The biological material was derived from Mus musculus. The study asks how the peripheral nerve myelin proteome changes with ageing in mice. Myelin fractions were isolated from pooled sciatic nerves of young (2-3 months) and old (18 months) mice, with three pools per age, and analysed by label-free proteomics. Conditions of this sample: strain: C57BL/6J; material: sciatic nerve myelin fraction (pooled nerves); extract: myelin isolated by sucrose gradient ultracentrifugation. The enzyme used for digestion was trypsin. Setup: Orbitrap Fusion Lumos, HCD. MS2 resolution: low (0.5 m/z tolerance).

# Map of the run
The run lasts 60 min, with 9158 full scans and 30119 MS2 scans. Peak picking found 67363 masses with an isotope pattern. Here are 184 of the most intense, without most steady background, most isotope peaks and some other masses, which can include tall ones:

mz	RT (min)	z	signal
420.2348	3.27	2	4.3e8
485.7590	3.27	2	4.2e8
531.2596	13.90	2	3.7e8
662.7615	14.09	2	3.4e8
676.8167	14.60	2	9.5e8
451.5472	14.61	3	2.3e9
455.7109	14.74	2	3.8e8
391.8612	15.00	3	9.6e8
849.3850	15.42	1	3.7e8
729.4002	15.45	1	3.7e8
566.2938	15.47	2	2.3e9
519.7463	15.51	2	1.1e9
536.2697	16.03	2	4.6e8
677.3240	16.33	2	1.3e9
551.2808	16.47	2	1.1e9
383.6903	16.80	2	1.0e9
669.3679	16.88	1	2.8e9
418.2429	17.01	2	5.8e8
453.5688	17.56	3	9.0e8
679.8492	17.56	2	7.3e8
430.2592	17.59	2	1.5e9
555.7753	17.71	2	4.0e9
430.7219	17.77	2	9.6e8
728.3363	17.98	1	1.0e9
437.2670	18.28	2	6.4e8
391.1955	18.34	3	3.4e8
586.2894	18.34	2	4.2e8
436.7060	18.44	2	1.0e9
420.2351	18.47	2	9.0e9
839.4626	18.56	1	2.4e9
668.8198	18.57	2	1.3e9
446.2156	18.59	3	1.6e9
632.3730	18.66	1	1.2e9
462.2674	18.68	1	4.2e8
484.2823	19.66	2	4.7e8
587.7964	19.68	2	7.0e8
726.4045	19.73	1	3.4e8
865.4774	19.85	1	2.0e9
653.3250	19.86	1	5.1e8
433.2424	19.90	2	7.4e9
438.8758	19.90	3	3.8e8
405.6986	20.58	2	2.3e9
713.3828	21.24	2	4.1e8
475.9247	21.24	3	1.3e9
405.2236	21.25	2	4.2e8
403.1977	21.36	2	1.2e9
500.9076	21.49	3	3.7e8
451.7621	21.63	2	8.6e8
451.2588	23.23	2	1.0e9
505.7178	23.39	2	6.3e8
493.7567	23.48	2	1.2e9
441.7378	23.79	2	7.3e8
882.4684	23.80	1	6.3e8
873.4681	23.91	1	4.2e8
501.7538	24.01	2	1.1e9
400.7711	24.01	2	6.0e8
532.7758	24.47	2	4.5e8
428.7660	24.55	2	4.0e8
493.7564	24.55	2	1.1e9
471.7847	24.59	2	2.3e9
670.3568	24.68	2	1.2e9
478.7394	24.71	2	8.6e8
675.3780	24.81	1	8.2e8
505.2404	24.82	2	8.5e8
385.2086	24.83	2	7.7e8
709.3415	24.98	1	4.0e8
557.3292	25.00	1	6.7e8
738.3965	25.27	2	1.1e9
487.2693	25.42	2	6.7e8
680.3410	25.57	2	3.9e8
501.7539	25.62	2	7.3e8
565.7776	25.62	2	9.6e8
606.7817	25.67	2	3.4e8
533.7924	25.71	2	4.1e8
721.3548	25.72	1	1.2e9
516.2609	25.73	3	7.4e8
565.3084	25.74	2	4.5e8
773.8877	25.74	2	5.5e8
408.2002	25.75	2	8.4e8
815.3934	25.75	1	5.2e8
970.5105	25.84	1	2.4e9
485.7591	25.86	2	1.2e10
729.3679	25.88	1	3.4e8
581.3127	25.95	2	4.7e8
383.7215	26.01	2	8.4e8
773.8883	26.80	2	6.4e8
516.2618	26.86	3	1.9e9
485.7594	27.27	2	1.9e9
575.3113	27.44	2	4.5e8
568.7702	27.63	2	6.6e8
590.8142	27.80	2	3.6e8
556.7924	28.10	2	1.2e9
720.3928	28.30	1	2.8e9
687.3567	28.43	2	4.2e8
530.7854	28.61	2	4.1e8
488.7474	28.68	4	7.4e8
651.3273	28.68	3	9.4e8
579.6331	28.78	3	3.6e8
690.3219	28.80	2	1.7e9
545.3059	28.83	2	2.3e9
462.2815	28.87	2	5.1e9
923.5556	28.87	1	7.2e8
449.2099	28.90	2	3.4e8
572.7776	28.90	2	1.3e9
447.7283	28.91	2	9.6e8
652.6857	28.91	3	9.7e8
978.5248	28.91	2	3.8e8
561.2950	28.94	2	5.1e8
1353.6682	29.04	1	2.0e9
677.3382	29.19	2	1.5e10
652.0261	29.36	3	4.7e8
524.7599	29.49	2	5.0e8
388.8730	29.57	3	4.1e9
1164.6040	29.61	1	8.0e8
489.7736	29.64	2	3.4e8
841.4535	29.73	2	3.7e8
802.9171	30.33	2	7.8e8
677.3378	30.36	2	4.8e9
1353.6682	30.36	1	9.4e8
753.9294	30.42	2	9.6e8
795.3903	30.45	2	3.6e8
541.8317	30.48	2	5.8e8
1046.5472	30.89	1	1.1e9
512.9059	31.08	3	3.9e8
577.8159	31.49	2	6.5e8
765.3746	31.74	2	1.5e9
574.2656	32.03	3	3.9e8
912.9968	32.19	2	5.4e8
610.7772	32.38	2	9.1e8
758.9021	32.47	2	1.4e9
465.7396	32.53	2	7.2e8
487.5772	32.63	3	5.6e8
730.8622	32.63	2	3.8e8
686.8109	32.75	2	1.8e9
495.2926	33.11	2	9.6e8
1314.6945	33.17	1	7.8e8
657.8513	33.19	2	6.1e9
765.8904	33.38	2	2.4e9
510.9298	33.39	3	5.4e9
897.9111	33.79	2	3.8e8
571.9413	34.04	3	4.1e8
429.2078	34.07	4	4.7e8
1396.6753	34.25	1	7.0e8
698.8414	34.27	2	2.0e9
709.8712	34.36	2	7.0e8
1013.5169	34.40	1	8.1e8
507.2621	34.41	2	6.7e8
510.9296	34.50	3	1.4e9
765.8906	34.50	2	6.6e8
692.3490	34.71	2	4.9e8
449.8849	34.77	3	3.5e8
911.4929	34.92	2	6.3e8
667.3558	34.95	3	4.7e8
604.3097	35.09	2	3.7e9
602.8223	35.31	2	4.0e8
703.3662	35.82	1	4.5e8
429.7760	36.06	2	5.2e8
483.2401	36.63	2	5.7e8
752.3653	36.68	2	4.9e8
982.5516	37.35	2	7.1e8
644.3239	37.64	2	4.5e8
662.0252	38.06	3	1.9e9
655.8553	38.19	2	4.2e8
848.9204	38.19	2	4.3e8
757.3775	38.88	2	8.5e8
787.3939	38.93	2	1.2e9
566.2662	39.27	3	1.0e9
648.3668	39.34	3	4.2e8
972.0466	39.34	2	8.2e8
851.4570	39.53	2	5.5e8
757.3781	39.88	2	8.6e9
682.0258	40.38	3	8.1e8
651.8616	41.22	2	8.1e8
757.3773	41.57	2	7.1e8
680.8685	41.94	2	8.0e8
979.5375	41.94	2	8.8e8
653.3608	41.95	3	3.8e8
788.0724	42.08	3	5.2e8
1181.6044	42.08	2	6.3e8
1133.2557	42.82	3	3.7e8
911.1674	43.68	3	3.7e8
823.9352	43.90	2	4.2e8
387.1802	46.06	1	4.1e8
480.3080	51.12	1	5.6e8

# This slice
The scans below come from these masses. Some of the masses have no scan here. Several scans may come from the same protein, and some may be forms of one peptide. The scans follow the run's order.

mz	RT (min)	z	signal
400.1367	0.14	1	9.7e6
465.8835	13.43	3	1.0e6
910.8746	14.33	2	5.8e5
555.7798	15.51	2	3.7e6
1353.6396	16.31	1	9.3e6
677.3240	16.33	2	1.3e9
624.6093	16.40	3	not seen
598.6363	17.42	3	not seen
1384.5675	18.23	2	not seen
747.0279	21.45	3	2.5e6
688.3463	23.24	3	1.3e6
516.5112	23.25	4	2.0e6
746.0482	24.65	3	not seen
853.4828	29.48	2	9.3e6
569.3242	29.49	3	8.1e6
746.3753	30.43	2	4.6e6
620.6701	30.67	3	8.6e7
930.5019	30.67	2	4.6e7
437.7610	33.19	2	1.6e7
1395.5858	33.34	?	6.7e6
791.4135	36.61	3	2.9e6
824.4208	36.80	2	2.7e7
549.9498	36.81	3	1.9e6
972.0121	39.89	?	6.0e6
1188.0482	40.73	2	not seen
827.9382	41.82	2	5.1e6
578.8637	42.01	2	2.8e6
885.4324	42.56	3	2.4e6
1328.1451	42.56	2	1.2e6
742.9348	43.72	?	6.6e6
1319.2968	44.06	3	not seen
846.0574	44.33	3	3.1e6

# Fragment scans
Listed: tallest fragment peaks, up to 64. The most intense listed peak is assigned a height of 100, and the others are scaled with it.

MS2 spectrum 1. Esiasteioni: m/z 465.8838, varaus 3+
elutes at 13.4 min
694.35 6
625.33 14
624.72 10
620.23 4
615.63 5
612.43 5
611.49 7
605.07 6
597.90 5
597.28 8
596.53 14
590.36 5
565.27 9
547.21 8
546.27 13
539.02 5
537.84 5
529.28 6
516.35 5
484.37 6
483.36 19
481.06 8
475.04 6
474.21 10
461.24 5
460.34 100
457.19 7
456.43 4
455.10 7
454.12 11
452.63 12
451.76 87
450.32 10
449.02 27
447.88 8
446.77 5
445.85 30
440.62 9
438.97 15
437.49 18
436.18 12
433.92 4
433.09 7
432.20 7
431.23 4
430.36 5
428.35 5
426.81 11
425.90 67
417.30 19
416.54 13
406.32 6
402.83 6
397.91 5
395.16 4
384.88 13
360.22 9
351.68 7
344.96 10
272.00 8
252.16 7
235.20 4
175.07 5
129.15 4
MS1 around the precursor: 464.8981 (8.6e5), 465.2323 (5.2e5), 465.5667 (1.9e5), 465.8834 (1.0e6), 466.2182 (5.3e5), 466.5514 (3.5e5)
Annotated peaks:
y1	175.07
y4	436.18
y5	565.27
y6	694.35
y7^2	425.90
y8^2	483.36
b5	546.27
b6^2	351.68
b10^2	537.84
Top hit: (+43.01)-SGSRDREEGGFR
Estimated confidence: 85%
Could also be: -
From: Periaxin (Prx, O55103)

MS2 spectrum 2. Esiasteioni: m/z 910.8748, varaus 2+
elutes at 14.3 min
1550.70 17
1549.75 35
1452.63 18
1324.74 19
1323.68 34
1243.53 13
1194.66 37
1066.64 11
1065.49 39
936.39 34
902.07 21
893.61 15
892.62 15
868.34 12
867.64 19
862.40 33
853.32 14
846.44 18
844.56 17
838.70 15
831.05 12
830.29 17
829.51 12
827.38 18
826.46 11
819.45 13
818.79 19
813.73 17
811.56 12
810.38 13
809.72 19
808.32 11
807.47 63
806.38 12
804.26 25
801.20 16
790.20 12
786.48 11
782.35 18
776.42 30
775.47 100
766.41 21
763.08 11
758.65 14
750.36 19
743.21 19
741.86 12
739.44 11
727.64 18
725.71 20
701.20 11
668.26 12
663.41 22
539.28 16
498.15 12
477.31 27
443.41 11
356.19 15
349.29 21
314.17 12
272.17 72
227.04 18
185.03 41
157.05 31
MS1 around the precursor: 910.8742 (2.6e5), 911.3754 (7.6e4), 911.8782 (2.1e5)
Annotated peaks:
y3	349.29
y5	477.31
y7	663.41
y8	750.36
y9	807.47
y10	936.39
y11	1065.49
y12	1194.66
y13	1323.68
y14	1452.63
y15	1549.75
y15^2	775.47
y17^2	867.64
b2	185.03
b3	272.17
b5	498.15
a2 or y1-H2O	157.05
prec-H2O^2	902.07
y9+i	808.32
y11+i	1066.64
y13+i	1324.74
y15+i	1550.70
Top hit: SPSPEEEEEGSGEGASSR
Estimated confidence: 99%
Could also be: -
From: Periaxin (Prx, O55103)

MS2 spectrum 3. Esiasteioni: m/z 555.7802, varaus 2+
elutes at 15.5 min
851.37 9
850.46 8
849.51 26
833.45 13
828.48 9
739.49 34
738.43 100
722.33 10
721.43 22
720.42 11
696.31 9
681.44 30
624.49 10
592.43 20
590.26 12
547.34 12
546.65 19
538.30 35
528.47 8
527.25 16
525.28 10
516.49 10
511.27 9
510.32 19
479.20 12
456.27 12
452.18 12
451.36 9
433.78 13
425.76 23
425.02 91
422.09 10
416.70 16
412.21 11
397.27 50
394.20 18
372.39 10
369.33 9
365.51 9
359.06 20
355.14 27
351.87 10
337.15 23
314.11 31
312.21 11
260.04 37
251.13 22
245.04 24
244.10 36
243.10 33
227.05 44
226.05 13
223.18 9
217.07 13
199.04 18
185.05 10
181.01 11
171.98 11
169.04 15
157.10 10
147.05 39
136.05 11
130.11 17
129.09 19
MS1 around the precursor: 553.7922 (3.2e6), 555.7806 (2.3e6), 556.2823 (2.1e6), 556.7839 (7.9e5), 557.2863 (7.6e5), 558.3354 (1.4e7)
Annotated peaks:
y1	147.05
y2	260.04
y3	397.27
y4	510.32
y5	624.49
y6	681.44
y7	738.43
y8^2	433.78
b2	245.04
b8	851.37
y1-H2O	129.09
b2-H2O	227.05
b3-H2O	355.14
b4-H2O	412.21
b7-H2O	696.31
a2	217.07
y7+i	739.49
Top hit: EDQGGNIHLK
Estimated confidence: 99%
Could also be: -
From: Integrin beta-4 (Itgb4, A2A863)

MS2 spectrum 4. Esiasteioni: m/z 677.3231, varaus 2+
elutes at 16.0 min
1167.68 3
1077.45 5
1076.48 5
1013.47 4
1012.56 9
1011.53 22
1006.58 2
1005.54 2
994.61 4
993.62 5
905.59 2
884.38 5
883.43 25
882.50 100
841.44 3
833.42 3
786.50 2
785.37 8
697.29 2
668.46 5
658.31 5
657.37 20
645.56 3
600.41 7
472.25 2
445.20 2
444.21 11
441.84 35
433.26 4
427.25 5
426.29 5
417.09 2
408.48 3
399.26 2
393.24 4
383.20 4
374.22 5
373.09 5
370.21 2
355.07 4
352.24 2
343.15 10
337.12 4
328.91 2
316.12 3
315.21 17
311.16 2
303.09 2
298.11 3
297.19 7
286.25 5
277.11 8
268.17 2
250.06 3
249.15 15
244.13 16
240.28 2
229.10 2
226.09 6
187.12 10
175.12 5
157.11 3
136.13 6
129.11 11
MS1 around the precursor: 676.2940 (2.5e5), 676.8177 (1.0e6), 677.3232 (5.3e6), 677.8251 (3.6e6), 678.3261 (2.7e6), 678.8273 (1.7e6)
Annotated peaks:
y1	175.12
y2	303.09
y3	374.22
y5	600.41
y6	657.37
y7	785.37
y7^2	393.24
y8	882.50
y8^2	441.84
y9	1011.53
y11	1167.68
b2	187.12
b3	244.13
b4	343.15
b5	472.25
b7	697.29
y1-H2O	157.11
y2-NH3	286.25
b3-H2O	226.09
b9-H2O	833.42
a4	315.21
a5	444.21
prec-H2O^2	668.46
y6+i	658.31
y7+i	786.50
y8+i	883.43
y9+i	1012.56
Top hit: GEGVEPQGPEAQR
Estimated confidence: 99%
Could also be: -
From: Periaxin (Prx, O55103)

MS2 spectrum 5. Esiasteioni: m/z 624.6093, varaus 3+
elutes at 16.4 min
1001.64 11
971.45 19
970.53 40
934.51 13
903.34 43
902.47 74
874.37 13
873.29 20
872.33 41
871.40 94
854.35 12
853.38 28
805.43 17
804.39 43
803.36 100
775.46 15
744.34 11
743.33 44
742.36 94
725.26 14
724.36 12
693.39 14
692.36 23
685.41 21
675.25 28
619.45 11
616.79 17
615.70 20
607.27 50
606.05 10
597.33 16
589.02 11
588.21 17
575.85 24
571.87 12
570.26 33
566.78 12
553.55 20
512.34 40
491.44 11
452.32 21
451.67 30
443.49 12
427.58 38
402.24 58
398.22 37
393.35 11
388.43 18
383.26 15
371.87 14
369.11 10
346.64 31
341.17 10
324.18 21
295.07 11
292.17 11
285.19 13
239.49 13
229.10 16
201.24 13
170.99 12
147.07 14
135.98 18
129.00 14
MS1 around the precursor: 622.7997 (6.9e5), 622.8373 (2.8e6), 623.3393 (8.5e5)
Annotated peaks:
y3	341.17
y4	398.22
y6	570.26
y7	685.41
y8	742.36
y8^2	371.87
y9	871.40
y10	970.53
b4	383.26
b5	512.34
b6	675.25
b7	803.36
b7^2	402.24
b8	902.47
b9	1001.64
y8-H2O	724.36
y1 or a2	147.07
y3-NH3 or y10^3	324.18
Y immonium	135.98
y8+i	743.33
b7+i	804.39
y9+i	872.33
b8+i	903.34
y10+i	971.45
Top hit: SSHAEYQVVEGDGDGGHK
Estimated confidence: 99%
Could also be: -
From: Periaxin (Prx, O55103)

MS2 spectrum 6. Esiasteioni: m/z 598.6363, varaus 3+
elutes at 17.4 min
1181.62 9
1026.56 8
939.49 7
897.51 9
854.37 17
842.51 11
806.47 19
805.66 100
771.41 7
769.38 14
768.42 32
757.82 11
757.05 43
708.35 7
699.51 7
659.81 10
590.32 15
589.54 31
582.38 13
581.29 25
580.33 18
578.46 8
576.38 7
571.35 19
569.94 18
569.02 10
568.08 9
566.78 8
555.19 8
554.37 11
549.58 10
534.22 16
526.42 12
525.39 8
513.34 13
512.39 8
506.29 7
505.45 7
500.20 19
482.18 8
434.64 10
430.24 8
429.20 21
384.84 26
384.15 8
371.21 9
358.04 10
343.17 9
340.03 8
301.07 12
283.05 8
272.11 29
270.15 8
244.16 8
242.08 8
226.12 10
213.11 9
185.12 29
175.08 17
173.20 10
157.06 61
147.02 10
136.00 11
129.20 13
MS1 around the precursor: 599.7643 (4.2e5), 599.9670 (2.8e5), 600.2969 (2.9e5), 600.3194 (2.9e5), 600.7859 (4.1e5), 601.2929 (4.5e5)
Annotated peaks:
y1	147.02
y4	429.20
y7	768.42
y7^2	384.84
y12	1181.62
y13^2	659.81
y14^2	708.35
y15^2	757.05
y16^2	805.66
y17^2	854.37
y17^3	569.94
b2	185.12
b11	1026.56
y1-H2O	129.20
y5-H2O	525.39
y14-H2O^2	699.51
a2	157.06
y4+i	430.24
y7+i	769.38
Top hit: SPPPPHGDLGAPQNPNAK
Estimated confidence: 99%
Could also be: -
From: Integrin beta-4 (Itgb4, A2A863)

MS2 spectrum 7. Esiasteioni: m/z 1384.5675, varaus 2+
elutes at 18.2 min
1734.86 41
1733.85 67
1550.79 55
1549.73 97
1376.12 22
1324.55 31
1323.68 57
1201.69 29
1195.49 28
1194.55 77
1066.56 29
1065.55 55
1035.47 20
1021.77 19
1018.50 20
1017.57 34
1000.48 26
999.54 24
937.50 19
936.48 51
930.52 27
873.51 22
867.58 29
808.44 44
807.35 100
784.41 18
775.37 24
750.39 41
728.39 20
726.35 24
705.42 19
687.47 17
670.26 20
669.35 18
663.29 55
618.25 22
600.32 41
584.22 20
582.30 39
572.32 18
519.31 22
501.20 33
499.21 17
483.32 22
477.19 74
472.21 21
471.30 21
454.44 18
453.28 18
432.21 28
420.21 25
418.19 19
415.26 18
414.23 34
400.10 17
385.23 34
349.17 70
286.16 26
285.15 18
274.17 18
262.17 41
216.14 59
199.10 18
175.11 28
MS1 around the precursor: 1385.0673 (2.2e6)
Against scan 2, this peptide measures about 947.39 Da heavier. Recurring here: scan 2's y9, y10, y11, y12, y13, y15, y15^2 and y17^2.
Annotated peaks:
y1	175.11
y2	262.17
y3	349.17
y4	420.21
y5	477.19
y7	663.29
y8	750.39
y9	807.35
y10	936.48
y11	1065.55
y12	1194.55
y13	1323.68
y15	1549.73
y15^2	775.37
y17	1733.85
y17^2	867.58
b2	216.14
b4	432.21
b5	519.31
b6	618.25
b7	705.42
b11	1035.47
b2-NH3	199.10
b3-H2O	285.15
b3-NH3	286.16
b4-H2O	414.23
b5-H2O	501.20
b6-H2O	600.32
b7-H2O	687.47
b9-H2O	873.51
b10-H2O	930.52
b11-H2O	1017.57
b13-H2O	1201.69
y9+i	808.44
y10+i	937.50
y11+i	1066.56
y12+i	1195.49
y13+i	1324.55
y15+i	1550.79
y17+i	1734.86
Top hit: SQSESVSGEGSPSPEEEEEGSGEGASSR
Estimated confidence: 99%
Could also be: -
From: Periaxin (Prx, O55103)

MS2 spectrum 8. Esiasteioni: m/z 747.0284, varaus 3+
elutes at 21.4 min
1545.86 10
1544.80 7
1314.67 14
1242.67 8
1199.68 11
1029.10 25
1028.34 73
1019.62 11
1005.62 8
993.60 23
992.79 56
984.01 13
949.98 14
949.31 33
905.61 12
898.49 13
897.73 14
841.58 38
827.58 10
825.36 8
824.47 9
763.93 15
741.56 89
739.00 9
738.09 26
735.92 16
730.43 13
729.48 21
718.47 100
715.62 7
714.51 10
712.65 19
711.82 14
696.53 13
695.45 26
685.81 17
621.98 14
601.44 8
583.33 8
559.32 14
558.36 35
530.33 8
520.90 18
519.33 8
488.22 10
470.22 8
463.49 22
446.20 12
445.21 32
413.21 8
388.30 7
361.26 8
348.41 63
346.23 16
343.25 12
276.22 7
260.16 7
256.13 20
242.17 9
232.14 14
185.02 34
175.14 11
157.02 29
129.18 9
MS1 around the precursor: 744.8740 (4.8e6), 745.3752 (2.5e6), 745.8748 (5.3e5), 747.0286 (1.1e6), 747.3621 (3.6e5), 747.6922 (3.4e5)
Annotated peaks:
y1	175.14
y2	232.14
y3	346.23
y4	445.21
y5	558.36
y6	695.45
y6^2	348.41
y7	824.47
y8^2	463.49
y9^2	520.90
y11	1242.67
y11^2	621.98
y16^2	905.61
y17^2	949.31
y18^2	992.79
y19^2	1028.34
y19^3	685.81
y20^3	718.47
b2	185.02
b3	256.13
b4	343.25
b12	1199.68
b13	1314.67
b15	1544.80
a6	530.33
y15^2 or b16^2	841.58
y4+i	446.20
y5+i	559.32
y6+i	696.53
Top hit: SPASSQRPSVSDDTEHLVNGR
Estimated confidence: 99%
Could also be: -
From: a variant or close relative of Integrin beta-4 (Itgb4, A2A863)

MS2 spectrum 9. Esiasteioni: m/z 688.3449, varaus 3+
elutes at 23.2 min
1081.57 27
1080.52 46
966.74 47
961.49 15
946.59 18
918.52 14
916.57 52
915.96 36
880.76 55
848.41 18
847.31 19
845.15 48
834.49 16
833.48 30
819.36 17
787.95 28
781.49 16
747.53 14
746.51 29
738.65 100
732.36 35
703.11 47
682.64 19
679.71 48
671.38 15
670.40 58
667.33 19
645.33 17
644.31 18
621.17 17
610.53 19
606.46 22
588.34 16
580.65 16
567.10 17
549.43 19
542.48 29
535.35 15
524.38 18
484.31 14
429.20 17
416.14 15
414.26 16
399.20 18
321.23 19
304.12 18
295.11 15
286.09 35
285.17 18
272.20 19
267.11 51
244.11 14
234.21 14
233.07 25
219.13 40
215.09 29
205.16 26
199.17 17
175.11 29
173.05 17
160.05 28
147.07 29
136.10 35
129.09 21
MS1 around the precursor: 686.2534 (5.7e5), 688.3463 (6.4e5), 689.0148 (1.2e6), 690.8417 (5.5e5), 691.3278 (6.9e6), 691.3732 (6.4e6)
Annotated peaks:
y1	175.11
y3	399.20
y6	746.51
y7	833.48
y8	946.59
y9^2	542.48
y12^2	703.11
y13^2	738.65
y14^2	787.95
y15^2	845.15
y16^2	880.76
y17^2	915.96
y18^2	966.74
b2	233.07
b3	304.12
b6	588.34
b2-H2O	215.09
b3-H2O	286.09
a2	205.16
prec-H2O^3	682.64
Y immonium	136.10
y6+i	747.53
y7+i	834.49
Top hit: MTAANVAYGTHLSPHLSHR
Estimated confidence: 99%
Could also be: -
From: Integrin beta-4 (Itgb4, A2A863)

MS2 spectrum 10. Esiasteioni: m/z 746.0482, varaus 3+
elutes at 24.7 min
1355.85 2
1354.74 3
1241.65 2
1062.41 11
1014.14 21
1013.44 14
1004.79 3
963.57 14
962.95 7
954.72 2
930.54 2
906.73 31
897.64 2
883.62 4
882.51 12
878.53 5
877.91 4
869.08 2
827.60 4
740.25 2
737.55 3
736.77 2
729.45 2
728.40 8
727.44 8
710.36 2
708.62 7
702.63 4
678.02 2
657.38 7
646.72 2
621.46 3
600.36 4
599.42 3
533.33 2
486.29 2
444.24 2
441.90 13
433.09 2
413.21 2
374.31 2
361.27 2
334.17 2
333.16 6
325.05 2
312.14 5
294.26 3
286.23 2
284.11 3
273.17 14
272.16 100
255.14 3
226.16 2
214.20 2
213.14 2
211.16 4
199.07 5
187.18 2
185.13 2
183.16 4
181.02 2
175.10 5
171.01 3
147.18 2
Against scan 4, the neutral mass is about 882.49 Da heavier. Shared peaks include that scan's y1, y5, y6, y8 and y8^2. Shifted by that mass: scan 4's b5 to 1354.74 (b14 here).
Annotated peaks:
y1	175.10
y5	600.36
y6	657.38
y8	882.51
y8^2	441.90
y16^2	827.60
y17^2	877.91
y18^2	906.73
y19^2	962.95
y20^2	1013.44
y21^2	1062.41
b2	211.16
b3	312.14
b8	727.44
b14	1354.74
b14^2	678.02
y4-NH3	486.29
y18-H2O^2	897.64
b3-H2O	294.26
a2	183.16
b14+i	1355.85
Top hit: LPTLGTGSRGEGVEPQGPEAQR
Estimated confidence: 99%
Could also be: -
From: Periaxin (Prx, O55103)

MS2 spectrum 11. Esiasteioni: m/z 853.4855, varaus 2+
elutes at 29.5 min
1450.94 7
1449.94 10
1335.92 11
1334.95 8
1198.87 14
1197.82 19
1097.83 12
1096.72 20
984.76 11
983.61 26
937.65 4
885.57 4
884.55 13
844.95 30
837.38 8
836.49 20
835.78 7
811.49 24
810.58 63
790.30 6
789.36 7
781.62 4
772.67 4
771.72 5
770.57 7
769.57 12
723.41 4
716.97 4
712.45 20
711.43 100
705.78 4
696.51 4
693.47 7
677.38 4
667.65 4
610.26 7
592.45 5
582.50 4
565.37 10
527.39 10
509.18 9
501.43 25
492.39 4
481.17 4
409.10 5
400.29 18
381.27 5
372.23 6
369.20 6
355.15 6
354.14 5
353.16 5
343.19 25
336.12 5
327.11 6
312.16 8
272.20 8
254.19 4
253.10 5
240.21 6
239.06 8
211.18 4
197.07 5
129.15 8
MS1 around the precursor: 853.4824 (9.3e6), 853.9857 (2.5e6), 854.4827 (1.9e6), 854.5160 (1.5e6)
Annotated peaks:
y2	272.20
y3	343.19
y7	769.57
y8	884.55
y9	983.61
y10	1096.72
y11	1197.82
y12	1334.95
y13	1449.94
b3	372.23
b4	509.18
b5	610.26
b6	723.41
b8	937.65
b2-H2O	239.06
b3-H2O	354.14
b3-NH3	355.15
b5-H2O	592.45
y7+i	770.57
y8+i	885.57
y9+i	984.76
y10+i	1097.83
y11+i	1198.87
y13+i	1450.94
Top hit: KQDHTIVDTVLLAPR
Estimated confidence: 99%
Could also be: -
From: Integrin beta-4 (Itgb4, A2A863)

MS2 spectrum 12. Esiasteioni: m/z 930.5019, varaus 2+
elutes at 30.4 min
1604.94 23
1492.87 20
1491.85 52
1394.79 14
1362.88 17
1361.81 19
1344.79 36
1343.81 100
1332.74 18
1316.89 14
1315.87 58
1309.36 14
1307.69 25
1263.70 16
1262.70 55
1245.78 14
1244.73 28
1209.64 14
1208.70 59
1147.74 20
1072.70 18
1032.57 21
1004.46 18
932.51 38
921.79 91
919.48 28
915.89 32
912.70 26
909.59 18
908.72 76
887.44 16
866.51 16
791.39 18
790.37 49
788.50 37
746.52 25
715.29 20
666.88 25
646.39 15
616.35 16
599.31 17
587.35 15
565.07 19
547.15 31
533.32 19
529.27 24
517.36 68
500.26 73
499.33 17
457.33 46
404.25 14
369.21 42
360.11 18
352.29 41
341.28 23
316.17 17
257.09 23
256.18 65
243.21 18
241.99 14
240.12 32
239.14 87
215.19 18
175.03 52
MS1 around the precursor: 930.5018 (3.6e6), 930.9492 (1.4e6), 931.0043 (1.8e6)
Annotated peaks:
y1	175.03
y5	517.36
y6	616.35
y8	788.50
y10	1004.46
y12	1208.70
y13	1307.69
y14	1394.79
y15	1491.85
y15^2	746.52
y16	1604.94
b2	256.18
b3	369.21
b10	1072.70
b11^2	587.35
b12	1244.73
b13	1343.81
y5-H2O	499.33
y6-NH3	599.31
b2-NH3	239.14
b3-NH3	352.29
a3	341.28
prec-H2O^2	921.79
y12+i	1209.64
b12+i	1245.78
b13+i	1344.79
y15+i	1492.87
Top hit: VRLPSVGFSETAVPGSTR
Estimated confidence: 99%
Could also be: -
From: Periaxin (Prx, O55103)

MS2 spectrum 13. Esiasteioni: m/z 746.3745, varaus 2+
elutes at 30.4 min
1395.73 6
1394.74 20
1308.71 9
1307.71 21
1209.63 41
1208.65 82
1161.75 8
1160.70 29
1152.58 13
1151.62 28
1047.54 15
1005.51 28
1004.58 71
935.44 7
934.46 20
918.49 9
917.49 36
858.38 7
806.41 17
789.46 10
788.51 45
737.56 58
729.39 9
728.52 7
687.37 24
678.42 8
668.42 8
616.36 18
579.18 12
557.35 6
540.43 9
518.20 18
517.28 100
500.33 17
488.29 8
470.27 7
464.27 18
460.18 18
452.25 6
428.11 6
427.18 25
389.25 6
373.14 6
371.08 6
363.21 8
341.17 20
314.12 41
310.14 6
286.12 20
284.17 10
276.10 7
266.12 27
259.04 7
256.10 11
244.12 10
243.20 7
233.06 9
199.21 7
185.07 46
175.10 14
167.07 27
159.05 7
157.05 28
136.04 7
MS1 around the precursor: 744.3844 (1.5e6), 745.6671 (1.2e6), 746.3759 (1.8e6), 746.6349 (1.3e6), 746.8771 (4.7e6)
Compared with scan 12, the neutral mass is about 368.25 Da lighter. The peaks in common include scan 12's y1, y5, y6, y8, y10, y12, y13 and y14.
Annotated peaks:
y1	175.10
y2	276.10
y3	363.21
y5	517.28
y6	616.36
y7	687.37
y8	788.51
y9	917.49
y10	1004.58
y11	1151.62
y12	1208.65
y13	1307.71
y14	1394.74
b2	185.07
b3	284.17
b4	341.17
b5	488.29
y2-NH3	259.04
y5-NH3	500.33
b2-H2O	167.07
b3-H2O	266.12
b5-H2O	470.27
b6-H2O	557.35
b9-H2O	858.38
a2	157.05
a3	256.10
prec-H2O^2	737.56
y5+i	518.20
y8+i	789.46
y9+i	918.49
y10+i	1005.51
y11+i	1152.58
y12+i	1209.63
y13+i	1308.71
y14+i	1395.73
Top hit: PSVGFSETAVPGSTR
Estimated confidence: 99%
Could also be: -
From: Periaxin (Prx, O55103)

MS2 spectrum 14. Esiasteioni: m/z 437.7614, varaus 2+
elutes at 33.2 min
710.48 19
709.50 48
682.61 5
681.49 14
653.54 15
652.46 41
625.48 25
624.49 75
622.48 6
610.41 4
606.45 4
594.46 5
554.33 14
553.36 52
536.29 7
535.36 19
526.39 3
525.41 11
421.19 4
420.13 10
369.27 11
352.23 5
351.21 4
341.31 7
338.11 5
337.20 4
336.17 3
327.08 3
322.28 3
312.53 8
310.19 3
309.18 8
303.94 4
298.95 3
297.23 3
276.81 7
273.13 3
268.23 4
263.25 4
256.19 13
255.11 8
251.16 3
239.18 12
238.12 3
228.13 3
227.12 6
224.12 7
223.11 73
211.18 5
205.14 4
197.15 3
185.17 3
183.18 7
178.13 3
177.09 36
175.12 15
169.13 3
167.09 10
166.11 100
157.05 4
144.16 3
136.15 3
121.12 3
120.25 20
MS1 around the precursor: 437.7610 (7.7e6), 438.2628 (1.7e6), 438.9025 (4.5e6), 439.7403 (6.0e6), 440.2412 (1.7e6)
Compared with scan 12, this peptide measures about 985.48 Da lighter. Shared peaks include that scan's b2 and b3. Shifted by that mass: scan 12's y12 to 223.11 (y2 here), y13 to 322.28 (y3 here).
Annotated peaks:
y1	166.11
y2	223.11
y3	322.28
b2	256.19
b3	369.27
b5	553.36
b6	652.46
b7	709.50
y2-H2O	205.14
b2-H2O	238.12
b2-NH3	239.18
b3-H2O	351.21
b3-NH3	352.23
b5-H2O	535.36
a3	341.31
a5	525.41
a7	681.49
b5+i	554.33
b6+i	653.54
b7+i	710.48
Top hit: VRLPSVGF
Estimated confidence: 98%
Could also be: -
From: Periaxin (Prx, O55103)

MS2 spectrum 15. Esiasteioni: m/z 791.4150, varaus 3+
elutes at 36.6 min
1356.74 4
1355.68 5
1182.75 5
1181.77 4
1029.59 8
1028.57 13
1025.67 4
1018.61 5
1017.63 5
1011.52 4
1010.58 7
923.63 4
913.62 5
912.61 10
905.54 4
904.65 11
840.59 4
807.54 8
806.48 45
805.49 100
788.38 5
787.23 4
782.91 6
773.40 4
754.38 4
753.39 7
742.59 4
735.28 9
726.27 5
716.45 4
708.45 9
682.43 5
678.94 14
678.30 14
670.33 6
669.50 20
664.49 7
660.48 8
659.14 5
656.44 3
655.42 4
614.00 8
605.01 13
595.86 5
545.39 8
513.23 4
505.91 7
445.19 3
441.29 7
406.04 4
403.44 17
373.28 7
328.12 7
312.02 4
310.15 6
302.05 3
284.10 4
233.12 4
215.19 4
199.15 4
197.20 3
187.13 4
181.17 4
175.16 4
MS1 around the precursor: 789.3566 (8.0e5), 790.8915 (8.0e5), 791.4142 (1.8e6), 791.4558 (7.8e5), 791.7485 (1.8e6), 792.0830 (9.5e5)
Annotated peaks:
y1	175.16
y5	545.39
y6	708.45
y7	805.49
y7^2	403.44
y8	904.65
y9	1017.63
y13^2	716.45
b3	302.05
b4	373.28
b7	682.43
b8	753.39
b9	840.59
b11	1028.57
b13^2	614.00
b14	1355.68
b14^2	678.30
b3-H2O	284.10
b13-H2O^2	605.01
b14-H2O^2	669.50
b15^2 or b8-H2O	735.28
b8+i	754.38
y7+i	806.48
b11+i	1029.59
b14+i	1356.74
Top hit: PGFATHAASTSPTELVPYGLSLR
Estimated confidence: 99%
Could also be: -
From: Integrin beta-4 (Itgb4, A2A863)

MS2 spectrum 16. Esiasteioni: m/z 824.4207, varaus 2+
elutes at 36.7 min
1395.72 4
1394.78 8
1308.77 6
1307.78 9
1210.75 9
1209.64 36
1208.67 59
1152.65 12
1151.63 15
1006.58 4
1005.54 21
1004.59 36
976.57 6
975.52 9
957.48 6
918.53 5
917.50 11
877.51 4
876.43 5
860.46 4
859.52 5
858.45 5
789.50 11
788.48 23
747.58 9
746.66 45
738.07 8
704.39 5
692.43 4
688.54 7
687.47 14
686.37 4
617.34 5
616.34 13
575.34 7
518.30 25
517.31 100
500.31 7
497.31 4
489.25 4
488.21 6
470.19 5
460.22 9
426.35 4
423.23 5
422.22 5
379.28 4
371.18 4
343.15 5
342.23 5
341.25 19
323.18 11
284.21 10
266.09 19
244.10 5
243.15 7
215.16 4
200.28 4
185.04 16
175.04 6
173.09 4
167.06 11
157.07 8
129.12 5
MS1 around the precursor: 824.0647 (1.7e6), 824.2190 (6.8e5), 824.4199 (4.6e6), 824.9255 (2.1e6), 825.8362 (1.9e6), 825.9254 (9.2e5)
Compared with scan 13, the neutral mass is about 156.09 Da heavier. The peaks in common include that scan's y7, y8, y9, y10, y11, y12, y13 and y14. Moved by the same mass: that scan's b2 to 341.25 (b3 here), b4 to 497.31 (b5 here).
Annotated peaks:
y1	175.04
y5	517.31
y6	616.34
y7	687.47
y8	788.48
y9	917.50
y10	1004.59
y11	1151.63
y12	1208.67
y13	1307.78
y14	1394.78
y15^2	746.66
b1	157.07
b3	341.25
b5	497.31
b8	860.46
y5-NH3	500.31
b3-H2O	323.18
b4-H2O	422.22
a1	129.12
y5+i	518.30
y6+i	617.34
y7+i	688.54
y8+i	789.50
y9+i	918.53
y10+i	1005.54
y11+i	1152.65
y12+i	1209.64
y13+i	1308.77
y14+i	1395.72
Top hit: (+43.01)-LPSVGFSETAVPGSTR
Estimated confidence: 90%
Could also be: -
From: Periaxin (Prx, O55103)

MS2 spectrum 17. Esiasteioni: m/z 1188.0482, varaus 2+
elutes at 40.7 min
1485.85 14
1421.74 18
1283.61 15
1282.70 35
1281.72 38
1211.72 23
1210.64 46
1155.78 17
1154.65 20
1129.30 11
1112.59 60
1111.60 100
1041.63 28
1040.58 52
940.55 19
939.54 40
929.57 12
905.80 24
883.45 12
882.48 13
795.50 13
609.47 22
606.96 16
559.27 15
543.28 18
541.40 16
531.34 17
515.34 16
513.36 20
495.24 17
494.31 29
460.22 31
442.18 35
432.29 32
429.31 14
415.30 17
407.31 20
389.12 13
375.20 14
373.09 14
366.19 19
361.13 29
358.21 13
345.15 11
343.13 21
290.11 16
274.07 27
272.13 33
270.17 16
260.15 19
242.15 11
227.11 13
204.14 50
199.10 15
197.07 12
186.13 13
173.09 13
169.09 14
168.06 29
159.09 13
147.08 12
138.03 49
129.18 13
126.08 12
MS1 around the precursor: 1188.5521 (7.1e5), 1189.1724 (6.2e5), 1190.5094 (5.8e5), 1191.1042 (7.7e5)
Annotated peaks:
y1	147.08
y2	260.15
y3	407.31
y4	494.31
y5	609.47
y6	795.50
y7	882.48
y8	939.54
y9	1040.58
y10	1111.60
y11	1210.64
y12	1281.72
y14	1485.85
b3	290.11
b5	460.22
b6	559.27
y1-H2O	129.18
y2-H2O	242.15
b3-H2O	272.13
b5-H2O	442.18
b6-H2O	541.40
b10-H2O	929.57
a4	375.20
a5	432.29
a6	531.34
y8+i	940.55
y9+i	1041.63
y10+i	1112.59
y11+i	1211.72
y12+i	1282.70
Top hit: VSCLGVTDDGM(+15.99)AVATGSWDSFLK
Estimated confidence: 99%
Could also be: -
From: Guanine nucleotide-binding protein G(I)/G(S)/G(T) subunit beta-2 (Gnb2, P62880) (or a close relative)

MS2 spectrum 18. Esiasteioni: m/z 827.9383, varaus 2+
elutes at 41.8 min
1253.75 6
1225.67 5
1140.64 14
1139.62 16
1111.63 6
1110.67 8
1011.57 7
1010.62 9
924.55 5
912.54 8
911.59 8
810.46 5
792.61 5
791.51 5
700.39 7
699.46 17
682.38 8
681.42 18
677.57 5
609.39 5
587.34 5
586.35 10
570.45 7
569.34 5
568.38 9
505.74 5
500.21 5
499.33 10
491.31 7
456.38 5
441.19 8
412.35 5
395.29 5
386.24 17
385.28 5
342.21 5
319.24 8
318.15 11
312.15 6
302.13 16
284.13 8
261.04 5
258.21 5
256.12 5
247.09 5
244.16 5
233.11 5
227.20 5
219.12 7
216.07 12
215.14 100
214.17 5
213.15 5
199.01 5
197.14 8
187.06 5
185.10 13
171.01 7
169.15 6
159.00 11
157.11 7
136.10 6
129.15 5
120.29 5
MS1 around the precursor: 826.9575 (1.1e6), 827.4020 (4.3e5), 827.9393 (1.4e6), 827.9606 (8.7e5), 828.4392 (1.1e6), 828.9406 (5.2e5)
Annotated peaks:
y2	215.14
y3	302.13
b3	386.24
b4	499.33
b5	586.35
b6	699.46
b8	911.59
b9	1010.62
b10	1139.62
y2-H2O	197.14
y3-H2O	284.13
y4-H2O	385.28
b5-H2O	568.38
b6-H2O	681.42
b4+i	500.21
b5+i	587.34
b6-H2O+i	682.38
b6+i	700.39
b9+i	1011.57
b10+i	1140.64
Top hit: TFHLSLPDVELTSPV
Estimated confidence: 99%
Could also be: -
From: Periaxin (Prx, O55103)

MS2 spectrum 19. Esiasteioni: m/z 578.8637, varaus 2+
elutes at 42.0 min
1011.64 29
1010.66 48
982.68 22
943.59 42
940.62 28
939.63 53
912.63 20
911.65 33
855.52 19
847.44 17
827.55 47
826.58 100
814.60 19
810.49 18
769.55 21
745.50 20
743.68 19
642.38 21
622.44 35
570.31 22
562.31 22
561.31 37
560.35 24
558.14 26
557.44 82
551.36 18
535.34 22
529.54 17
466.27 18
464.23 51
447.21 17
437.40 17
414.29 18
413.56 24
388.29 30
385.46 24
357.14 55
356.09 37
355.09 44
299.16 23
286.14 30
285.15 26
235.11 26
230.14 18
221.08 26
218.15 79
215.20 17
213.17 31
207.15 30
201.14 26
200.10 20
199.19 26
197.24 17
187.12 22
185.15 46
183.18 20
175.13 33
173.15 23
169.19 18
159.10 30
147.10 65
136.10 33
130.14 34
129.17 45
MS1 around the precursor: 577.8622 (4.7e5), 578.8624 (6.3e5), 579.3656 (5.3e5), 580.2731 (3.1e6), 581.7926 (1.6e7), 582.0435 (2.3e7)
Annotated peaks:
y1	147.10
y2	218.15
y4	388.29
y5	535.34
y7	745.50
b2	299.16
b5	622.44
b6	769.55
b6^2	385.46
b7	826.58
b8	939.63
b9	1010.66
y1-H2O	129.17
y2-NH3	201.14
a9	982.68
b7+i	827.55
b8+i	940.62
b9+i	1011.64
Top hit: (+43.01)-VRLPLFGLAK
Estimated confidence: 45%
Could also be: -
From: Periaxin (Prx, O55103), if the peptide is right

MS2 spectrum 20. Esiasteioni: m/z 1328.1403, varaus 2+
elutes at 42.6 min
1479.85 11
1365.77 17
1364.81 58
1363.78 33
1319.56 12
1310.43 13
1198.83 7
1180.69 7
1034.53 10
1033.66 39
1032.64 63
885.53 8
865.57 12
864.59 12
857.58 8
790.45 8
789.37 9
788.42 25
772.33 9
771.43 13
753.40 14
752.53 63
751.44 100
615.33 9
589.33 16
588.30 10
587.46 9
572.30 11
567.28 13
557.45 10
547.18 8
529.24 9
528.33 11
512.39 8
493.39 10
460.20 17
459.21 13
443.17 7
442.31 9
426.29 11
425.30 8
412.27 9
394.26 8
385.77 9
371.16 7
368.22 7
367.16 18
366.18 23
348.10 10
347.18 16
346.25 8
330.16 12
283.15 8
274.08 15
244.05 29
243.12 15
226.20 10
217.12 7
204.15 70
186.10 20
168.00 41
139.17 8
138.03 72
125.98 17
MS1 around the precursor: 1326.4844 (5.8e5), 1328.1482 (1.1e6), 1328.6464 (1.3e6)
Annotated peaks:
y5	567.28
y7	751.44
y8	864.59
y10	1032.64
y13	1363.78
b2	244.05
b3	347.18
b4	460.20
b5	589.33
b8	788.42
b2-H2O	226.20
b3-NH3	330.16
b4-H2O	442.31
b5-NH3	572.30
b8-NH3	771.43
y7+i	752.53
b8+i	789.37
y10+i	1033.66
Top hit: NECLEAGALFQDPSFPALPSSLGYK via the M+1 peak
Estimated confidence: 35%
Could also be: NECLEAGALFQ(+0.98)DPSFPALPSSLGYK, probability 15%
Either deamidation, or the instrument picked a heavier isotope.
From: Calpain-2 catalytic subunit (Capn2, O08529), if the peptide is right

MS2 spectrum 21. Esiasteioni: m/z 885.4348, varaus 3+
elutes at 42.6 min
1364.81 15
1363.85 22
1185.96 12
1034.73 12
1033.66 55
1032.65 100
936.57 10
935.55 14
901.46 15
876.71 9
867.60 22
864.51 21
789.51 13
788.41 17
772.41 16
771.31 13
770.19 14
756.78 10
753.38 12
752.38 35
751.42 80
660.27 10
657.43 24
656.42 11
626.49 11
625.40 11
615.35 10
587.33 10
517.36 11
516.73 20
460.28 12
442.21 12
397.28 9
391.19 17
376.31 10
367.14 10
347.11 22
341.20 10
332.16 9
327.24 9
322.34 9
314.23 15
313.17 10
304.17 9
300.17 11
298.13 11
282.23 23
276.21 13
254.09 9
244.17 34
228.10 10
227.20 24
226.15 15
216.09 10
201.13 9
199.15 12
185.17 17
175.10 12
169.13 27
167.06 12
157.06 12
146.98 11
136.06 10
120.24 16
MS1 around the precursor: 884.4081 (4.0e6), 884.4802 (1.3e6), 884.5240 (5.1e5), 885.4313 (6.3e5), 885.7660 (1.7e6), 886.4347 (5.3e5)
Annotated peaks:
y3	367.14
y7	751.42
y7^2	376.31
y8	864.51
y9	935.55
y10	1032.65
y13	1363.85
b2	244.17
b3	347.11
b4	460.28
b6	660.27
b8	788.41
b9	901.46
b2-H2O	226.15
b4-H2O	442.21
a2	216.09
F immonium	120.24
Y immonium	136.06
y7+i	752.38
y9+i	936.57
y13+i	1364.81
Top hit: NECLEAGALFQDPSFPALPSSLGYK
Estimated confidence: 99%
Could also be: -
From: Calpain-2 catalytic subunit (Capn2, O08529)

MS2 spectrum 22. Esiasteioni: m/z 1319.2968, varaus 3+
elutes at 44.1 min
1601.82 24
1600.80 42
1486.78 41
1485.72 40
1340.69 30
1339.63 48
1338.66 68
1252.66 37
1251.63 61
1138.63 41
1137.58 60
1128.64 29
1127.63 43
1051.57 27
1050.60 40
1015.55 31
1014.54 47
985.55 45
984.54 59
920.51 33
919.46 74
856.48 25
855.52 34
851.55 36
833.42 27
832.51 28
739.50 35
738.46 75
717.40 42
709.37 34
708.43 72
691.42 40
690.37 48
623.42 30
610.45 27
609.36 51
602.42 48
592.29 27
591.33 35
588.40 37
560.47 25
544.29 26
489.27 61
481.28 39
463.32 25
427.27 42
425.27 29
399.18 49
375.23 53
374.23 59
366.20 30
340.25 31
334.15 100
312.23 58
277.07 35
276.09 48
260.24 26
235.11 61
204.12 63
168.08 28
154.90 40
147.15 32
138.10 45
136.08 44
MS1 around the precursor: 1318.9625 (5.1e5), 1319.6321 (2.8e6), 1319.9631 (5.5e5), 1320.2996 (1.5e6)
Annotated peaks:
y1	147.15
y2	260.24
y3	374.23
y4	489.27
y5	602.42
y6	717.40
y7	832.51
y8	919.46
y9	1050.60
y10	1137.58
y11	1251.63
y12	1338.66
y13	1485.72
y14	1600.80
b2	235.11
b3	334.15
b4	481.28
b5	609.36
b6	708.43
b7	855.52
b8	984.54
y10-H2O^2	560.47
b4-H2O	463.32
b5-H2O	591.33
b6-H2O	690.37
Y immonium	136.08
b5+i	610.45
b6+i	709.37
y8+i	920.51
b8+i	985.55
y9+i	1051.57
y10+i	1138.63
y11+i	1252.66
y12+i	1339.63
y14+i	1601.82
Top hit: SFVFQVFEPLESPVDLYILMDFSNSMSDDLDNLK via the M+1 peak
Estimated confidence: 99%
Could also be: -
From: Integrin beta-4 (Itgb4, A2A863)

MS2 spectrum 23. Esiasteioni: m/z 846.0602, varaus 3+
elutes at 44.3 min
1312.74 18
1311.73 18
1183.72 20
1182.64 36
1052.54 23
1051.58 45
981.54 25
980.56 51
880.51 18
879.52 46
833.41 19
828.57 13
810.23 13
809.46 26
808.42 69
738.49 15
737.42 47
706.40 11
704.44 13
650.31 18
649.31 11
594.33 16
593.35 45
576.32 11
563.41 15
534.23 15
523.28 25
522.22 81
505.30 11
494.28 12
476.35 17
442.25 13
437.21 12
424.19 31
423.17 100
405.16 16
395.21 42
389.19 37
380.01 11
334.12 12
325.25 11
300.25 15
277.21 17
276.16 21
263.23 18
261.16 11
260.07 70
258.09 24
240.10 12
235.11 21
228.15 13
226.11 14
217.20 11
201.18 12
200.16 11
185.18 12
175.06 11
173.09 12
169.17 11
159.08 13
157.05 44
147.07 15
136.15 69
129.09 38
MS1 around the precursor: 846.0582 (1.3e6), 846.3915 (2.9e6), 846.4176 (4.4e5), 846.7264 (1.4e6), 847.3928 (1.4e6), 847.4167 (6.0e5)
Annotated peaks:
y1	147.07
y2	276.16
y3	389.19
y4	476.35
y5	563.41
y6	650.31
y7	737.42
y8	808.42
y9	879.52
y10	980.56
y11	1051.58
y12	1182.64
y13	1311.73
b1	157.05
b2	260.07
b3	423.17
b4	522.22
b5	593.35
b6	706.40
y2-H2O	258.09
a3	395.21
a4	494.28
a1 or y1-H2O	129.09
b3-H2O or y8^2	405.16
Y immonium	136.15
b3+i	424.19
b4+i	523.28
b5+i	594.33
y7+i	738.49
y8+i	809.46
y9+i	880.51
y10+i	981.54
y11+i	1052.54
y12+i	1183.72
y13+i	1312.74
Top hit: (+43.01)-LCYVALDFEQEMATAASSSSLEK
Estimated confidence: 90%
Could also be: -
From: Actin, cytoplasmic 2 (Actg1, P63260) (or a close relative)

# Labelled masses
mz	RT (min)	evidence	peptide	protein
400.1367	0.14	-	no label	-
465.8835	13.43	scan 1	(+43.01)-SGSRDREEGGFR	Prx
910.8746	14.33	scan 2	SPSPEEEEEGSGEGASSR	Prx
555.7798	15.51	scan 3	EDQGGNIHLK	Itgb4
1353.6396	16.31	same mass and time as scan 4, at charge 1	GEGVEPQGPEAQR	Prx
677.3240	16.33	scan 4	GEGVEPQGPEAQR	Prx
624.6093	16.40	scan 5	SSHAEYQVVEGDGDGGHK	Prx
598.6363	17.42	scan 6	SPPPPHGDLGAPQNPNAK	Itgb4
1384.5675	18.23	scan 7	SQSESVSGEGSPSPEEEEEGSGEGASSR	Prx
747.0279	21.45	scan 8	SPASSQRPSVSDDTEHLVNGR	a variant or close relative of Itgb4
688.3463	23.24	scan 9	MTAANVAYGTHLSPHLSHR	Itgb4
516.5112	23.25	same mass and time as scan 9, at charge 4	MTAANVAYGTHLSPHLSHR	Itgb4
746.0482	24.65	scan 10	LPTLGTGSRGEGVEPQGPEAQR	Prx
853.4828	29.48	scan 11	KQDHTIVDTVLLAPR	Itgb4
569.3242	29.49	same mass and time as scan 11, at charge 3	KQDHTIVDTVLLAPR	Itgb4
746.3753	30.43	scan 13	PSVGFSETAVPGSTR	Prx
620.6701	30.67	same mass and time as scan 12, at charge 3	VRLPSVGFSETAVPGSTR	Prx
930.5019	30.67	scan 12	VRLPSVGFSETAVPGSTR	Prx
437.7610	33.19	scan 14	VRLPSVGF	Prx
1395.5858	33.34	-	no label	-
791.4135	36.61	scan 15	PGFATHAASTSPTELVPYGLSLR	Itgb4
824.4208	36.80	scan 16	(+43.01)-LPSVGFSETAVPGSTR	Prx
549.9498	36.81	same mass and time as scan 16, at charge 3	(+43.01)-LPSVGFSETAVPGSTR	Prx
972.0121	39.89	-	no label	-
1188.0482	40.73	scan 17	VSCLGVTDDGM(+15.99)AVATGSWDSFLK	Gnb2 (or a close relative)
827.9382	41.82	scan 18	TFHLSLPDVELTSPV	Prx
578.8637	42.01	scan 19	(+43.01)-VRLPLFGLAK (only a guess)	Prx, if the peptide is right
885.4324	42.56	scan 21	NECLEAGALFQDPSFPALPSSLGYK	Capn2
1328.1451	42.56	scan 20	NECLEAGALFQDPSFPALPSSLGYK via the M+1 peak (only a guess)	Capn2, if the peptide is right
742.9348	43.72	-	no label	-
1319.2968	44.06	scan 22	SFVFQVFEPLESPVDLYILMDFSNSMSDDLDNLK via the M+1 peak	Itgb4
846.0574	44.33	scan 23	(+43.01)-LCYVALDFEQEMATAASSSSLEK	Actg1 (or a close relative)

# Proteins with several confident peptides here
- Scans 1, 2, 4, 5, 7, 10, 12, 13, 14, 16 and 18: 11 peptides of Periaxin (Prx, O55103). These scans cover residues 1183-1237, 1273-1300 and 1353-1382 of its 1391 residues. Scan 19 may belong here too.
- Scans 3, 6, 8, 9, 11, 15 and 22: 7 peptides of Integrin beta-4 (Itgb4, A2A863) or of its close relatives.